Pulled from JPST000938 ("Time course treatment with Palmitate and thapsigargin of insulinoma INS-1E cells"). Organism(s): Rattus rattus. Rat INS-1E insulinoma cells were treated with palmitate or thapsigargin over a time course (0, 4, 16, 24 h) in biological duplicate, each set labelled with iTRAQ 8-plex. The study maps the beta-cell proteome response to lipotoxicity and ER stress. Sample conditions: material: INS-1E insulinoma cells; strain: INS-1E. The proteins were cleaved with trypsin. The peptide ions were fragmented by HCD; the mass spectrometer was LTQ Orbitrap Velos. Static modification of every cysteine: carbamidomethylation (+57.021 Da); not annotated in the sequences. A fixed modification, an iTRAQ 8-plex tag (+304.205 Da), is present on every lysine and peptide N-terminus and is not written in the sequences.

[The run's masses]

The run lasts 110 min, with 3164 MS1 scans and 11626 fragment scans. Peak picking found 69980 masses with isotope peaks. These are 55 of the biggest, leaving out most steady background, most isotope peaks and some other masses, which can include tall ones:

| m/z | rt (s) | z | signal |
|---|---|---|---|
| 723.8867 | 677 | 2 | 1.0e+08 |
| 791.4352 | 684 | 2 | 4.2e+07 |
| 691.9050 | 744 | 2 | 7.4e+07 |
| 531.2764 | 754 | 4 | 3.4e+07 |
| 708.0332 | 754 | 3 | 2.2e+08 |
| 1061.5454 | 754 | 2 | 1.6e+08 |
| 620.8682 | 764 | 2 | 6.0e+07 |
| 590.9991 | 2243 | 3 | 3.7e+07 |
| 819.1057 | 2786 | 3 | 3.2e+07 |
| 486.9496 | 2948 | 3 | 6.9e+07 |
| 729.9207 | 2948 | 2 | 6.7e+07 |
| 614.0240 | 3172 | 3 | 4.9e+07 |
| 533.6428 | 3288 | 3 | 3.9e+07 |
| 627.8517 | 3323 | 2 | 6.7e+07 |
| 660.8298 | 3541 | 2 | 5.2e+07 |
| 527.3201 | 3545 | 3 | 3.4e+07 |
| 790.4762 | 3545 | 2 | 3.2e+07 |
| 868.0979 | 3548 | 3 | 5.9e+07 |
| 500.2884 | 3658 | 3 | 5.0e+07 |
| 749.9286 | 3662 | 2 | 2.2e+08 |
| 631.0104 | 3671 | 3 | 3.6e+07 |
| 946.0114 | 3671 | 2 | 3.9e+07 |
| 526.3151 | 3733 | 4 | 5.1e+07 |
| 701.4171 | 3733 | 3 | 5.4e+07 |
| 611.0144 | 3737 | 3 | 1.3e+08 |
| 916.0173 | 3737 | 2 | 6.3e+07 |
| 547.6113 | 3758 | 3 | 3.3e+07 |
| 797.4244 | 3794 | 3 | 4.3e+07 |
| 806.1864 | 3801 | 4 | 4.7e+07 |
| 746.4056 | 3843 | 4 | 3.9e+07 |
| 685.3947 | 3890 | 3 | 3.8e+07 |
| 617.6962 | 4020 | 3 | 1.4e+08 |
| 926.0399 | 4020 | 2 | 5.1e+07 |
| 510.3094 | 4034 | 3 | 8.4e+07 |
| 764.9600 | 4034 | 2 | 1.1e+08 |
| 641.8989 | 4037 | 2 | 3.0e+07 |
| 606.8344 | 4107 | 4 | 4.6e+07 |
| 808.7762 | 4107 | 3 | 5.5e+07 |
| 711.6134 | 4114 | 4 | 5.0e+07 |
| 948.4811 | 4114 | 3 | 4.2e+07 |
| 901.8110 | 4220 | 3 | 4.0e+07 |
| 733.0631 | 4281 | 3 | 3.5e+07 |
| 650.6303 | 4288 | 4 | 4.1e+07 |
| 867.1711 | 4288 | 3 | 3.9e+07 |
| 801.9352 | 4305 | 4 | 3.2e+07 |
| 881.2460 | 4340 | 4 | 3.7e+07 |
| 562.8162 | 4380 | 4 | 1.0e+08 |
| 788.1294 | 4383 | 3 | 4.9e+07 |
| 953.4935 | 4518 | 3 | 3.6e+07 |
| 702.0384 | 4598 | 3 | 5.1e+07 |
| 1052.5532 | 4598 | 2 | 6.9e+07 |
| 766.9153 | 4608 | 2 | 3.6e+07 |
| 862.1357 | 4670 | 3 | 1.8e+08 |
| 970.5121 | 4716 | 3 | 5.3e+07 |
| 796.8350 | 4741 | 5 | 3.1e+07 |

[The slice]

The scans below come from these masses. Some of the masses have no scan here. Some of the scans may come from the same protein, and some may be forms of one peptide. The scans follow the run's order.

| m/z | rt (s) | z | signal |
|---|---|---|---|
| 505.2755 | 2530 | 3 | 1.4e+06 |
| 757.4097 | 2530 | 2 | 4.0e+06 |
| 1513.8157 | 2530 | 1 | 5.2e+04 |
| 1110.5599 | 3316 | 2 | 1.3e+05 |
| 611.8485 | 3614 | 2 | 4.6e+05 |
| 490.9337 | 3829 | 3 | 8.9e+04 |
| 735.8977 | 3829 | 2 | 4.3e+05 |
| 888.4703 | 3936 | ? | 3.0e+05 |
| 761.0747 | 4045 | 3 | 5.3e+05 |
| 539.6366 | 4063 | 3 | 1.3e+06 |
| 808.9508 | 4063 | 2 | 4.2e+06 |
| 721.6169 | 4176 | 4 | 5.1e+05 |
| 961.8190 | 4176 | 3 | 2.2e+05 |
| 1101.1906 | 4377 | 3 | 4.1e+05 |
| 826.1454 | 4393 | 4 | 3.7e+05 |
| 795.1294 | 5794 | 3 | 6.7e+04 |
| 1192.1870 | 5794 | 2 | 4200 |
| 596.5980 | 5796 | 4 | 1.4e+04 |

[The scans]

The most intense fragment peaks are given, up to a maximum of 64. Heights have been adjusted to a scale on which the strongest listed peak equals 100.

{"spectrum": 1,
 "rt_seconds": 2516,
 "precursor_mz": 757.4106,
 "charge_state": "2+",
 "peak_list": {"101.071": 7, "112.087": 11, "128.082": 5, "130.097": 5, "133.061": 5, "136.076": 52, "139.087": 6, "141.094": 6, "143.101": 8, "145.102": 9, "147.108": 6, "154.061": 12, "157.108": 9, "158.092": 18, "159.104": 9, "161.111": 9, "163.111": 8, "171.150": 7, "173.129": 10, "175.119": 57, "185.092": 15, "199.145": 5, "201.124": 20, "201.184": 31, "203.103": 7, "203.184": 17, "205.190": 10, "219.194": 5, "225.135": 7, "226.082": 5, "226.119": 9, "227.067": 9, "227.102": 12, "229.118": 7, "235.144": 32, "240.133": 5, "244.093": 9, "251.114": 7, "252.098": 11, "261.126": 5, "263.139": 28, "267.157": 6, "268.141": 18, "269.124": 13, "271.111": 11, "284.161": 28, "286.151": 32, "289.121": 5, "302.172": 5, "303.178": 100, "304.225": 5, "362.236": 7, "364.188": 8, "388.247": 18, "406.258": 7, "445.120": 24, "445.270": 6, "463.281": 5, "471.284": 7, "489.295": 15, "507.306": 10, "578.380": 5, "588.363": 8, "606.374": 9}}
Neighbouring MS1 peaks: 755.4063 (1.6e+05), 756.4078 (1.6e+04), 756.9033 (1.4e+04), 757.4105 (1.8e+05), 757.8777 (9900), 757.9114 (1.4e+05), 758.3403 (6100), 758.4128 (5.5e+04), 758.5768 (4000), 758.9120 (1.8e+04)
Identified fragments: {"immonium Q": 101.071, "immonium R-NH3": 112.087, "immonium Y": 136.076, "y(1)-H2O": 157.108, "y(1)-NH3": 158.092, "y(1)": 175.119, "y(2)-NH3": 286.151, "y(2)": 303.178, "y(6)-H2O 2+": 364.188, "b(1)": 406.258, "b(2)-H2O": 489.295, "b(2)": 507.306, "a(3)": 578.380, "b(3)-H2O": 588.363, "b(3)": 606.374}
Ranked matches: {"TTVYVVEDQR": 0.99}
Protein: Cysteine-rich and transmembrane domain-containing protein 1 (Cystm1, D3ZR95, Rattus norvegicus)

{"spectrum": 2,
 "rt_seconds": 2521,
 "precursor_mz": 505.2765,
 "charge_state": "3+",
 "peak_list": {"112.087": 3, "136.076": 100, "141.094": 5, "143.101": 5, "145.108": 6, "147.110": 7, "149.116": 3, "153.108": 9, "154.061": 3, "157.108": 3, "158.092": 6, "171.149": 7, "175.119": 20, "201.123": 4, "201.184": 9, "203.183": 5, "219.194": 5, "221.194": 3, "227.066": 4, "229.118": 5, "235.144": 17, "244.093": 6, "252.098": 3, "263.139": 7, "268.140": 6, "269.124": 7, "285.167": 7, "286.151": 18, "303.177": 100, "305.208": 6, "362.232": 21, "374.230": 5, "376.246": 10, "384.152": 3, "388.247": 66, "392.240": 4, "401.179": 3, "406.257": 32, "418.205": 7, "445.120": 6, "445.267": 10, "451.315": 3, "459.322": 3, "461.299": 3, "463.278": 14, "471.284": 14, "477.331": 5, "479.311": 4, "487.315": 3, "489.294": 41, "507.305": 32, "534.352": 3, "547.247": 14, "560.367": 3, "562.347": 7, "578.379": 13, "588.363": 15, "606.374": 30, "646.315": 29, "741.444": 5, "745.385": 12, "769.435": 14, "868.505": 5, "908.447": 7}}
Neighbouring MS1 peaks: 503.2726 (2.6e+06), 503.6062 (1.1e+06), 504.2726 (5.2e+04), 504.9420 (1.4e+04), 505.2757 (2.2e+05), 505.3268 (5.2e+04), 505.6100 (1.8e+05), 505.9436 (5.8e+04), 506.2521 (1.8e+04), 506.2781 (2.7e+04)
Same neutral mass as scan 1, at another charge and at about the same time. The peaks in common include that scan's b(1), b(2), b(3), y(1) and y(2).
Identified fragments: {"immonium R-NH3": 112.087, "immonium Y": 136.076, "y(1)-H2O": 157.108, "y(1)-NH3": 158.092, "y(1)": 175.119, "internal-TV": 201.123, "internal-VE": 229.118, "internal-VY-CO": 235.144, "internal-DQ": 244.093, "internal-VY": 263.139, "y(2)-H2O": 285.167, "y(2)-NH3": 286.151, "y(2)": 303.177, "whole tag": 305.208, "y(3)-NH3": 401.179, "b(1)": 406.257, "y(3)": 418.205, "a(2)": 479.311, "b(2)-H2O": 489.294, "b(2)": 507.305, "y(4)": 547.247, "a(3)": 578.379, "b(3)-H2O": 588.363, "b(3)": 606.374, "y(5)": 646.315, "a(4)": 741.444, "y(6)": 745.385, "b(4)": 769.435, "b(5)": 868.505, "y(7)": 908.447}
Ranked matches: {"TTVYVVEDQR": 0.99}
Protein: Cysteine-rich and transmembrane domain-containing protein 1 (Cystm1, D3ZR95, Rattus norvegicus)

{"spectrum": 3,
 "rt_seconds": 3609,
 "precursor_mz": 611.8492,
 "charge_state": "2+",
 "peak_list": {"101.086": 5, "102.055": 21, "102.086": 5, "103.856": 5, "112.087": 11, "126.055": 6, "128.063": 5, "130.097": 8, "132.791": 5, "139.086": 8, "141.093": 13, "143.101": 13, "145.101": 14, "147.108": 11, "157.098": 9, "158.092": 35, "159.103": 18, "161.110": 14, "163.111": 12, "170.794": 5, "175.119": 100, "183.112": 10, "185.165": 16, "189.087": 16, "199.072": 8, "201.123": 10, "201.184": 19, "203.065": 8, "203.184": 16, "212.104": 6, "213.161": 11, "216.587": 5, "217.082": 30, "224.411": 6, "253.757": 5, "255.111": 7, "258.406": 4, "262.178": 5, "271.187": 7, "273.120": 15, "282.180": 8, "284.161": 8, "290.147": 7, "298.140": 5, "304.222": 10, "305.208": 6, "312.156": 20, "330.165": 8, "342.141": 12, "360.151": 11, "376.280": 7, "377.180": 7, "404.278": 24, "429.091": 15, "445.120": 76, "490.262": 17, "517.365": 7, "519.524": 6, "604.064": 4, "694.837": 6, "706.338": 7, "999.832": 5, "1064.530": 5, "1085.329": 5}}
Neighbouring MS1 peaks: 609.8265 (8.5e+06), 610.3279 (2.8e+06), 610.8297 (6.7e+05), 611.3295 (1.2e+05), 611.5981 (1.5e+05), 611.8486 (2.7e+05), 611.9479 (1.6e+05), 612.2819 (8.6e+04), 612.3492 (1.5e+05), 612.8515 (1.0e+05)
Identified fragments: {"immonium E": 102.055, "immonium R-NH3": 112.087, "y(1)-NH3": 158.092, "y(1)": 175.119, "y(2)-NH3": 273.120, "y(2)": 290.147, "whole tag": 305.208, "internal-LSE-H2O": 312.156, "internal-LSE": 330.165, "y(3)-NH3": 360.151, "y(3)": 377.180, "b(1)": 404.278, "y(4)": 490.262, "b(2)": 517.365, "y(6)": 706.338}
Ranked matches: {"VLSELSDR": 0.99}
Protein: UDP-glucuronosyltransferase 2B1 (Ugt2b1, P09875, Rattus norvegicus)

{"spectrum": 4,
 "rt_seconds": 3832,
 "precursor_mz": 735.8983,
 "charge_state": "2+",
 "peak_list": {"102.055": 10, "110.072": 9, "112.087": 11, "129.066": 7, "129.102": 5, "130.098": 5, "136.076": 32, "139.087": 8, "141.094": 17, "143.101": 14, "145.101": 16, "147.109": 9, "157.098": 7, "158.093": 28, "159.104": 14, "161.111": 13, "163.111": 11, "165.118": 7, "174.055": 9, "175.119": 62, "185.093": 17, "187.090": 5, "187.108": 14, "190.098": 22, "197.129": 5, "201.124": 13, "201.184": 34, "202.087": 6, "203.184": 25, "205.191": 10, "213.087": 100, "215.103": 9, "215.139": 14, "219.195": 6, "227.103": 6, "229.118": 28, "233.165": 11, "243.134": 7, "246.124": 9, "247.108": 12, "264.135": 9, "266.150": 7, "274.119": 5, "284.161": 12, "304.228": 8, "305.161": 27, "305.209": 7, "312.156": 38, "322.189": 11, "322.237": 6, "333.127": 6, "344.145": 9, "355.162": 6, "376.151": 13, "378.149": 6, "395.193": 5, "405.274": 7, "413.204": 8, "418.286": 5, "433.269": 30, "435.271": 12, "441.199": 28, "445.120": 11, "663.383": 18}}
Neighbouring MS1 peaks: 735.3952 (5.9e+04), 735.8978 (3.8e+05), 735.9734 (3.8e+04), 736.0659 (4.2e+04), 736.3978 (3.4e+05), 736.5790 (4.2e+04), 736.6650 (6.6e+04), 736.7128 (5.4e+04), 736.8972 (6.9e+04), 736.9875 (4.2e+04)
Identified fragments: {"immonium E": 102.055, "immonium R-NH3": 112.087, "immonium Y": 136.076, "y(1)-NH3": 158.093, "y(1)": 175.119, "y(2)-NH3": 305.161, "whole tag": 305.209, "internal-PDV": 312.156, "y(2)": 322.189, "internal-DVE": 344.145, "internal-YPD": 376.151, "a(1)": 405.274, "b(1)": 433.269, "y(3)": 435.271, "internal-PDVE": 441.199, "y(5)": 663.383}
Ranked matches: {"QYPDVEIFR": 0.99}
Protein: Histone-lysine N-methyltransferase, H3 lysine-36 specific (Nsd1, A0A8I6AMN8, Rattus norvegicus)

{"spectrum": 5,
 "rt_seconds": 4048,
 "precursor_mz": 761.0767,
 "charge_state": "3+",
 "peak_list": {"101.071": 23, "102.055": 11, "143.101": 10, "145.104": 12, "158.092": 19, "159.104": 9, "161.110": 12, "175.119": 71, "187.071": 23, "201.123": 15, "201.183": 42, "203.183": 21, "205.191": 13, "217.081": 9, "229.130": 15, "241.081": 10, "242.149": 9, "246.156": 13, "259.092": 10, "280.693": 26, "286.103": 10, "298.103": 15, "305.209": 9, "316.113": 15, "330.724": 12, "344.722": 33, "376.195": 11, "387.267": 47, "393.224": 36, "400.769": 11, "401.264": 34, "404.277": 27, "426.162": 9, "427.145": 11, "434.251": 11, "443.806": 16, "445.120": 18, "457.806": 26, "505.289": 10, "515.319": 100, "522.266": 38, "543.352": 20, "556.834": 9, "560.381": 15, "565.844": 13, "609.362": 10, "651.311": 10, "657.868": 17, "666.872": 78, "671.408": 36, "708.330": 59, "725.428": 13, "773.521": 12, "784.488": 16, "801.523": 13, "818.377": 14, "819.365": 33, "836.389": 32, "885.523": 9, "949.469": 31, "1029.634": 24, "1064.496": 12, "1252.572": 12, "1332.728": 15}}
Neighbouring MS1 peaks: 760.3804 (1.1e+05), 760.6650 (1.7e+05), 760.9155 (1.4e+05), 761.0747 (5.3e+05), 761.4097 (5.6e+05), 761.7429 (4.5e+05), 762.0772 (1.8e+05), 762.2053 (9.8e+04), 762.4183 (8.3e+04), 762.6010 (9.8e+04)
Identified fragments: {"immonium Q": 101.071, "immonium E": 102.055, "y(1)-NH3": 158.092, "y(1)": 175.119, "internal-GE": 187.071, "internal-DT": 217.081, "y(2)-NH3": 229.130, "internal-EE-H2O": 241.081, "internal-QL": 242.149, "y(2)": 246.156, "internal-EE": 259.092, "b(2) 2+": 280.693, "internal-GEE-H2O": 298.103, "whole tag": 305.209, "internal-GEE": 316.113, "b(3) 2+": 344.722, "y(3)-NH3": 376.195, "y(3)": 393.224, "b(4) 2+": 401.264, "b(1)": 404.277, "b(5) 2+": 457.806, "b(6) 2+": 515.319, "y(4)": 522.266, "b(2)-NH3": 543.352, "b(7)-H2O 2+": 556.834, "b(2)": 560.381, "b(7) 2+": 565.844, "b(8) 2+": 609.362, "y(5)": 651.311, "b(9)-H2O 2+": 657.868, "b(9) 2+": 666.872, "b(3)-NH3": 671.408, "y(6)": 708.330, "a(4)": 773.521, "b(4)-NH3": 784.488, "b(4)": 801.523, "y(7)-H2O": 818.377, "y(7)-NH3": 819.365, "y(7)": 836.389, "y(8)": 949.469, "b(6)": 1029.634, "y(9)": 1064.496, "y(11)": 1252.572, "b(9)": 1332.728}
Ranked matches: {"VRQLLDTSDIQGEEFAR": 0.99}
Protein: Receptor-interacting serine/threonine-protein kinase 2 (Ripk2, A6IIB5, Rattus norvegicus)

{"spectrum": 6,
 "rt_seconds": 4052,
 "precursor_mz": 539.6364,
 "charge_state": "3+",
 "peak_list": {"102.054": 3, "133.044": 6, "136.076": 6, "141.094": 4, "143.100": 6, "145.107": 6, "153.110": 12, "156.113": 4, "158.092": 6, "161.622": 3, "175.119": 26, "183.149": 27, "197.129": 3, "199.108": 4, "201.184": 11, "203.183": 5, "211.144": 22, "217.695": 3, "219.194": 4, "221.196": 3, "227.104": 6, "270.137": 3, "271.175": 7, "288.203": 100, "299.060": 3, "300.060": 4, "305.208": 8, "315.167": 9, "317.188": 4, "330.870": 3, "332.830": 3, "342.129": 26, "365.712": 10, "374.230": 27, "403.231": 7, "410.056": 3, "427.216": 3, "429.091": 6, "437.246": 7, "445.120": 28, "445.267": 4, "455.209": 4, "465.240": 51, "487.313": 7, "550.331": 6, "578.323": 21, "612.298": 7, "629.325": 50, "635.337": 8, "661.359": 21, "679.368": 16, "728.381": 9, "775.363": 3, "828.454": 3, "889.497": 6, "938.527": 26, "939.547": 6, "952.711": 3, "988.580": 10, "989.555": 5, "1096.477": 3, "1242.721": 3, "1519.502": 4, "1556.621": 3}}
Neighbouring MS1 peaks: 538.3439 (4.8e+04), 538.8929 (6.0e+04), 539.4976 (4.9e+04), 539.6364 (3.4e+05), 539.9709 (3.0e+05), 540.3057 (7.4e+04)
Identified fragments: {"immonium E": 102.054, "immonium C(cam)": 133.044, "y(1)-NH3": 158.092, "y(1)": 175.119, "internal-PL-CO": 183.149, "internal-VP": 197.129, "internal-TP": 199.108, "internal-PL": 211.144, "internal-PE": 227.104, "y(2)-NH3": 271.175, "y(2)": 288.203, "whole tag": 305.208, "y(5) 2+": 315.167, "internal-PED": 342.129, "y(3)": 403.231, "a(1)": 437.246, "internal-PEDL": 455.209, "b(1)": 465.240, "a(2)": 550.331, "b(2)": 578.323, "y(5)-NH3": 612.298, "y(5)": 629.325, "b(3)-H2O": 661.359, "b(3)": 679.368, "y(6)": 728.381, "b(5)": 889.497, "y(8)": 938.527, "b(6)": 988.580}
Ranked matches: {"CLTPLVPEDLR": 0.99}
Protein: RAD21 homolog (S. pombe) (Rad21, A0A8I6ANZ0, Rattus norvegicus)

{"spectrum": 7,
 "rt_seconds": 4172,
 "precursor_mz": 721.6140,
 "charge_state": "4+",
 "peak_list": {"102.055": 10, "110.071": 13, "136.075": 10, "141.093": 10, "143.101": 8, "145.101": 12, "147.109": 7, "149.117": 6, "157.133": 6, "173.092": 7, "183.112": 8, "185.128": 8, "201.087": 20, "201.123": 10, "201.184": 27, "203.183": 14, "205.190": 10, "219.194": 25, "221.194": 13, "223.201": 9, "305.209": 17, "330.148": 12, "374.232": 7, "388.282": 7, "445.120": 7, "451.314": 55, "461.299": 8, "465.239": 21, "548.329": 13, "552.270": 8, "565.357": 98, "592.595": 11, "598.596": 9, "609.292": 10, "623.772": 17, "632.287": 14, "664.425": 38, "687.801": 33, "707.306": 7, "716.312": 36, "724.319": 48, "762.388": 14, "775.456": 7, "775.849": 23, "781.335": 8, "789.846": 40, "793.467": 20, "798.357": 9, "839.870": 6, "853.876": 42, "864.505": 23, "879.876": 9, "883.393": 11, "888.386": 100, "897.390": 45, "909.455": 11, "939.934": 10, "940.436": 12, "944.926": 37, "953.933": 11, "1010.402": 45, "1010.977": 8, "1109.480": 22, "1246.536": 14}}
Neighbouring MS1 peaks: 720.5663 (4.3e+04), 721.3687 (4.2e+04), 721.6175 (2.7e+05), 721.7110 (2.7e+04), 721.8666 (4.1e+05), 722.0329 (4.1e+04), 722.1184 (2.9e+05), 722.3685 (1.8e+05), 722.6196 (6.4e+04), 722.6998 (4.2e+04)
Identified fragments: {"immonium E": 102.055, "immonium H": 110.071, "internal-LA-CO": 157.133, "internal-AE-CO": 173.092, "internal-SL-H2O": 183.112, "internal-LA": 185.128, "internal-AE": 201.087, "internal-SL": 201.123, "whole tag": 305.209, "y(1)": 451.314, "b(1)": 465.239, "y(2)-NH3": 548.329, "b(2)": 552.270, "y(2)": 565.357, "b(3)": 609.292, "b(10) 2+": 623.772, "y(3)": 664.425, "b(11) 2+": 687.801, "b(12) 2+": 716.312, "b(4)": 724.319, "y(4)-H2O": 775.456, "b(5)": 781.335, "b(13) 2+": 789.846, "y(4)": 793.467, "b(14) 2+": 853.876, "y(5)": 864.505, "b(15)-H2O 2+": 888.386, "b(15) 2+": 897.390, "b(16)-H2O 2+": 944.926, "b(16) 2+": 953.933, "b(8)": 1010.402, "b(9)": 1109.480, "b(10)": 1246.536}
Ranked matches: {"CSGN(+0.98)GGGDVHQGFQSLLAEVNK": 0.99}
Protein: Serpin B6 (Serpinb6a, A0ABK0LM84, Rattus norvegicus)

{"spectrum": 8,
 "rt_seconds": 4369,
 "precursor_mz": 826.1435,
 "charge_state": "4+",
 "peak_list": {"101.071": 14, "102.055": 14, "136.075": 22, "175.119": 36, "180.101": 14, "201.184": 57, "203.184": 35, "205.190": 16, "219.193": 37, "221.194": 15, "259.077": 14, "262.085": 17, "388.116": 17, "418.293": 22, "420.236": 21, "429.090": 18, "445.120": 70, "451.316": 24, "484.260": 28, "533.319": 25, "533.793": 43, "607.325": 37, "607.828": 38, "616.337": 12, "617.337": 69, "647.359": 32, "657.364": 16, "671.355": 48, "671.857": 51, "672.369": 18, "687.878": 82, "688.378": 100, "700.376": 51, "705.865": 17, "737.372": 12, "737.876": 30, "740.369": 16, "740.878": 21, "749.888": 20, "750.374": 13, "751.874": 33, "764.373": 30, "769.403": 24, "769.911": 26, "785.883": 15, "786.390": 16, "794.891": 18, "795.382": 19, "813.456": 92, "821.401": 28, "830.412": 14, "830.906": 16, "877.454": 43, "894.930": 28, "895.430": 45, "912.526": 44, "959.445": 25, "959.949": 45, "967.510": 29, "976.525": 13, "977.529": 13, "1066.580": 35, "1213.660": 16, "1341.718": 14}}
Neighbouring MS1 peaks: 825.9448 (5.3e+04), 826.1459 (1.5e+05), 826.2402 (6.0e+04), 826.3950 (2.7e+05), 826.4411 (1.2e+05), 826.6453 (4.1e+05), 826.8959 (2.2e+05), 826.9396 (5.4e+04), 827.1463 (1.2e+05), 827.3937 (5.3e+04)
Identified fragments: {"immonium Q": 101.071, "immonium E": 102.055, "immonium Y": 136.075, "y(1)": 175.119, "internal-M(+15.99)GG": 262.085, "b(1)": 420.236, "b(5) 2+": 484.260, "b(6) 2+": 533.793, "b(7) 2+": 607.325, "b(7) 2+ iso1": 607.828, "y(6)": 617.337, "b(8) 2+": 671.355, "b(8) 2+ iso1": 671.857, "b(8) 2+ iso2": 672.369, "y(7)-CH4SO": 700.376, "y(7)": 764.373, "b(10)-H2O 2+": 785.883, "b(10)-NH3 2+": 786.390, "b(10) 2+": 794.891, "b(10) 2+ iso1": 795.382, "y(8)-CH4SO": 813.456, "b(11)-H2O 2+": 821.401, "b(11) 2+": 830.412, "b(11) 2+ iso1": 830.906, "y(8)": 877.454, "b(12) 2+": 894.930, "b(12) 2+ iso1": 895.430, "y(9)-CH4SO": 912.526, "b(13) 2+": 959.445, "b(13) 2+ iso1": 959.949, "b(5)": 967.510, "y(9)": 976.525, "y(9) iso1": 977.529, "b(6)": 1066.580, "b(7)": 1213.660, "b(8)": 1341.718}
Ranked matches: {"DRYVEVFQCSAEEM(+15.99)NFVLM(+15.99)GGTLNR": 0.99}
Protein: Epithelial splicing regulatory protein 1 (Esrp1, B2RYD2, Rattus norvegicus)

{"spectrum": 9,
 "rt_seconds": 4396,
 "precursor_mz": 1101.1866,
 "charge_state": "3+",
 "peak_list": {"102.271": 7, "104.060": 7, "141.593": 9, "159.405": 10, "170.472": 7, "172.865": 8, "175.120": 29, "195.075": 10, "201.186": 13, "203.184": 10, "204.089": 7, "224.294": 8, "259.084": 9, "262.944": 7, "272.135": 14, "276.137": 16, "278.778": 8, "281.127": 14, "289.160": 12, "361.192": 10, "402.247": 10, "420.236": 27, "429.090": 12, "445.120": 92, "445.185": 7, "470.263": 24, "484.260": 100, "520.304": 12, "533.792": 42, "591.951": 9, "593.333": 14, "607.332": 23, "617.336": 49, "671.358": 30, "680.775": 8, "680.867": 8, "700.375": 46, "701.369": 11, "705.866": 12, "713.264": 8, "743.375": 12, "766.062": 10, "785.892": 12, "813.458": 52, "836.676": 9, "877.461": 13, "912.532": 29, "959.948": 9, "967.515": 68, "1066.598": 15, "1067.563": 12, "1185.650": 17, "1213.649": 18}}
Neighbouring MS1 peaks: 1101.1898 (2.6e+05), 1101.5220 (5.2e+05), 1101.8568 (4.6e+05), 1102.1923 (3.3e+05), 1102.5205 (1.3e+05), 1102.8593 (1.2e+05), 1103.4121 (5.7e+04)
The same neutral mass as scan 8, in a different charge state and at about the same time. Shared peaks include that scan's b(6), b(6) 2+, b(7), b(7) 2+, b(8) 2+, y(1), y(6) and y(8).
Identified fragments: {"y(1)": 175.120, "y(2)-NH3": 272.135, "internal-FQ": 276.137, "y(2)": 289.160, "b(3)-H2O 2+": 361.192, "y(3)": 402.247, "b(1)": 420.236, "b(5) 2+": 484.260, "b(6) 2+": 533.792, "b(7) 2+": 607.332, "y(6)": 617.336, "b(8) 2+": 671.358, "y(7)-CH4SO": 700.375, "y(7)-CH4SO iso1": 701.369, "b(10)-H2O 2+": 785.892, "y(8)-CH4SO": 813.458, "y(8)": 877.461, "y(9)-CH4SO": 912.532, "b(5)": 967.515, "b(6)": 1066.598, "a(7)": 1185.650, "b(7)": 1213.649}
Ranked matches: {"DRYVEVFQCSAEEM(+15.99)NFVLM(+15.99)GGTLNR": 0.90}
Protein: Epithelial splicing regulatory protein 1 (Esrp1, B2RYD2, Rattus norvegicus)

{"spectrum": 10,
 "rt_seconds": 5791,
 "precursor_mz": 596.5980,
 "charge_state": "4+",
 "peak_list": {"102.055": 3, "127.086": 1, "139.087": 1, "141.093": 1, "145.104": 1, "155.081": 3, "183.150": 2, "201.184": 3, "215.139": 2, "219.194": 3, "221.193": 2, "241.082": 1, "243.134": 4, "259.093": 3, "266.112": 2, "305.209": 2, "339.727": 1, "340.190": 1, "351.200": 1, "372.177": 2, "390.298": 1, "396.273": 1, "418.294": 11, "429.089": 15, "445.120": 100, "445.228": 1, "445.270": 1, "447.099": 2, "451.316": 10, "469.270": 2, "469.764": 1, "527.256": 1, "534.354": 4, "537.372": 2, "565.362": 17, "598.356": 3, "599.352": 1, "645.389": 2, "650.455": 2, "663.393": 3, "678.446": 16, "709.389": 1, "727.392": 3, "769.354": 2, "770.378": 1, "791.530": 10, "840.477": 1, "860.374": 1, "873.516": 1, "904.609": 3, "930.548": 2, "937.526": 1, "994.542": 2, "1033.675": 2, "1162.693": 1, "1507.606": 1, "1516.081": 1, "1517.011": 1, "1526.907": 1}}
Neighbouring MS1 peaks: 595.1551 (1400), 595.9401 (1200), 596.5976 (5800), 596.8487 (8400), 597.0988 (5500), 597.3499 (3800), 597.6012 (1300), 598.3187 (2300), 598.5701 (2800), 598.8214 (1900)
Identified fragments: {"immonium E": 102.055, "whole tag": 305.209, "internal-PLE": 340.190, "internal-LEE": 372.177, "a(1)": 390.298, "b(1)": 418.294, "y(1)": 451.316, "y(5) 2+": 469.270, "y(5) 2+ iso1": 469.764, "y(2)-CH4SO": 534.354, "a(2)": 537.372, "b(2)": 565.362, "y(2)": 598.356, "y(2) iso1": 599.352, "a(3)": 650.455, "y(3)-CH4SO": 663.393, "b(3)": 678.446, "y(3)-H2O": 709.389, "y(3)": 727.392, "b(4)": 791.530, "y(4)": 840.477, "b(5)": 904.609, "y(6)-CH4SO": 930.548, "y(5)": 937.526, "y(6)": 994.542, "b(7)": 1162.693}
Ranked matches: {"IFILLEEVQGPLEM(+15.99)K": 0.99}
Protein: Integrator complex subunit 6 like (Ints6l, M0RC48, Rattus norvegicus)

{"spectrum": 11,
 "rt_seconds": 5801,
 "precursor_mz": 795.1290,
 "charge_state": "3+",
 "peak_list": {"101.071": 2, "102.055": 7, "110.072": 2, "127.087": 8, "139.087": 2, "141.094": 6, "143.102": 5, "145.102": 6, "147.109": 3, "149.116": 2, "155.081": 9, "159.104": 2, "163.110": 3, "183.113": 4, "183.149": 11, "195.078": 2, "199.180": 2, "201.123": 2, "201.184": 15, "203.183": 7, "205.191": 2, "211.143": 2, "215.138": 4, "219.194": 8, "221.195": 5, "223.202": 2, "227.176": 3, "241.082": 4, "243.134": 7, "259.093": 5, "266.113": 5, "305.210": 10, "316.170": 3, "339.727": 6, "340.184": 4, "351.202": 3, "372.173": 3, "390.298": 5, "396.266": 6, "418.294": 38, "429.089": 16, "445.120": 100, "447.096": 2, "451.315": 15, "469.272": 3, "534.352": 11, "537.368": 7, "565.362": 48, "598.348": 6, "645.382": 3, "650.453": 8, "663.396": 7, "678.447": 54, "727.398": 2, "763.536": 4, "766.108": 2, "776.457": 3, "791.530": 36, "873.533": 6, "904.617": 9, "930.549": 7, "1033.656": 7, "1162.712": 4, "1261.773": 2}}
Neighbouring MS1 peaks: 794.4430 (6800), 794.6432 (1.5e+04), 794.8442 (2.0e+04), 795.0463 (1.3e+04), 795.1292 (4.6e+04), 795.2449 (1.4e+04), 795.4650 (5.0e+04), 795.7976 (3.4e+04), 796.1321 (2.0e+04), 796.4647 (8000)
Same neutral mass as scan 10, in a different charge state and at about the same time. The peaks in common include scan 10's b(3), b(4), b(5), b(7), y(1), y(2), y(3) and y(5) 2+.
Identified fragments: {"immonium Q": 101.071, "immonium E": 102.055, "internal-GP-CO": 127.087, "internal-GP": 155.081, "internal-PL-CO": 183.149, "internal-IL-CO": 199.180, "internal-PL": 211.143, "internal-LE-CO": 215.138, "internal-IL": 227.176, "internal-EE-H2O": 241.082, "internal-LE": 243.134, "internal-EE": 259.093, "whole tag": 305.210, "internal-PLE": 340.184, "internal-LEE": 372.173, "a(1)": 390.298, "b(1)": 418.294, "y(1)": 451.315, "y(5) 2+": 469.272, "y(2)-CH4SO": 534.352, "a(2)": 537.368, "b(2)": 565.362, "y(2)": 598.348, "a(3)": 650.453, "y(3)-CH4SO": 663.396, "b(3)": 678.447, "y(3)": 727.398, "a(4)": 763.536, "b(4)": 791.530, "y(5)-CH4SO": 873.533, "b(5)": 904.617, "y(6)-CH4SO": 930.549, "b(6)": 1033.656, "b(7)": 1162.712, "b(8)": 1261.773}
Ranked matches: {"IFILLEEVQGPLEM(+15.99)K": 0.99}
Protein: Integrator complex subunit 6 like (Ints6l, M0RC48, Rattus norvegicus)

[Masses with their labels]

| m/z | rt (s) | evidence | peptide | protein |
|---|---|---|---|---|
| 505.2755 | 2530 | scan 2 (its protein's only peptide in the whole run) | TTVYVVEDQR | Cystm1 (rests on one peptide) |
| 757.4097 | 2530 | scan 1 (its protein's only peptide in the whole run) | TTVYVVEDQR | Cystm1 (rests on one peptide) |
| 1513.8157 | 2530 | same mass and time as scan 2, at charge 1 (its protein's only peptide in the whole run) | TTVYVVEDQR | Cystm1 (rests on one peptide) |
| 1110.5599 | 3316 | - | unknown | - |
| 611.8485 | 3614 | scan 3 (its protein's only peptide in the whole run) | VLSELSDR | Ugt2b1 (rests on one peptide) |
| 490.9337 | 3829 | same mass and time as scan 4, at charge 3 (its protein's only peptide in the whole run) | QYPDVEIFR | Nsd1 (rests on one peptide) |
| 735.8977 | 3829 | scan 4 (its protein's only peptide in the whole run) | QYPDVEIFR | Nsd1 (rests on one peptide) |
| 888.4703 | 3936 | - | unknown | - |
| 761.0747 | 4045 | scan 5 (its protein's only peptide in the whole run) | VRQLLDTSDIQGEEFAR | Ripk2 (rests on one peptide) |
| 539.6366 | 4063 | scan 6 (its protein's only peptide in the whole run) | CLTPLVPEDLR | Rad21 (rests on one peptide) |
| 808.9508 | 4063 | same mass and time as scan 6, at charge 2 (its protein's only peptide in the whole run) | CLTPLVPEDLR | Rad21 (rests on one peptide) |
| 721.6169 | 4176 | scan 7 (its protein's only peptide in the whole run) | CSGN(+0.98)GGGDVHQGFQSLLAEVNK | Serpinb6a (rests on one peptide) |
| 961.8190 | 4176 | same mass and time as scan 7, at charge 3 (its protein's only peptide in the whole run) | CSGN(+0.98)GGGDVHQGFQSLLAEVNK | Serpinb6a (rests on one peptide) |
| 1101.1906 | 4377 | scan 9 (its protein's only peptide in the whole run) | DRYVEVFQCSAEEM(+15.99)NFVLM(+15.99)GGTLNR | Esrp1 (rests on one peptide) |
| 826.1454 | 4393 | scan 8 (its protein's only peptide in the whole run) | DRYVEVFQCSAEEM(+15.99)NFVLM(+15.99)GGTLNR | Esrp1 (rests on one peptide) |
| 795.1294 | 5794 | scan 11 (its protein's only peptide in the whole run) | IFILLEEVQGPLEM(+15.99)K | Ints6l (rests on one peptide) |
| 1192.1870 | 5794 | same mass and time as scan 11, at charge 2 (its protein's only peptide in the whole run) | IFILLEEVQGPLEM(+15.99)K | Ints6l (rests on one peptide) |
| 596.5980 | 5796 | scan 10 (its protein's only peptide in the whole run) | IFILLEEVQGPLEM(+15.99)K | Ints6l (rests on one peptide) |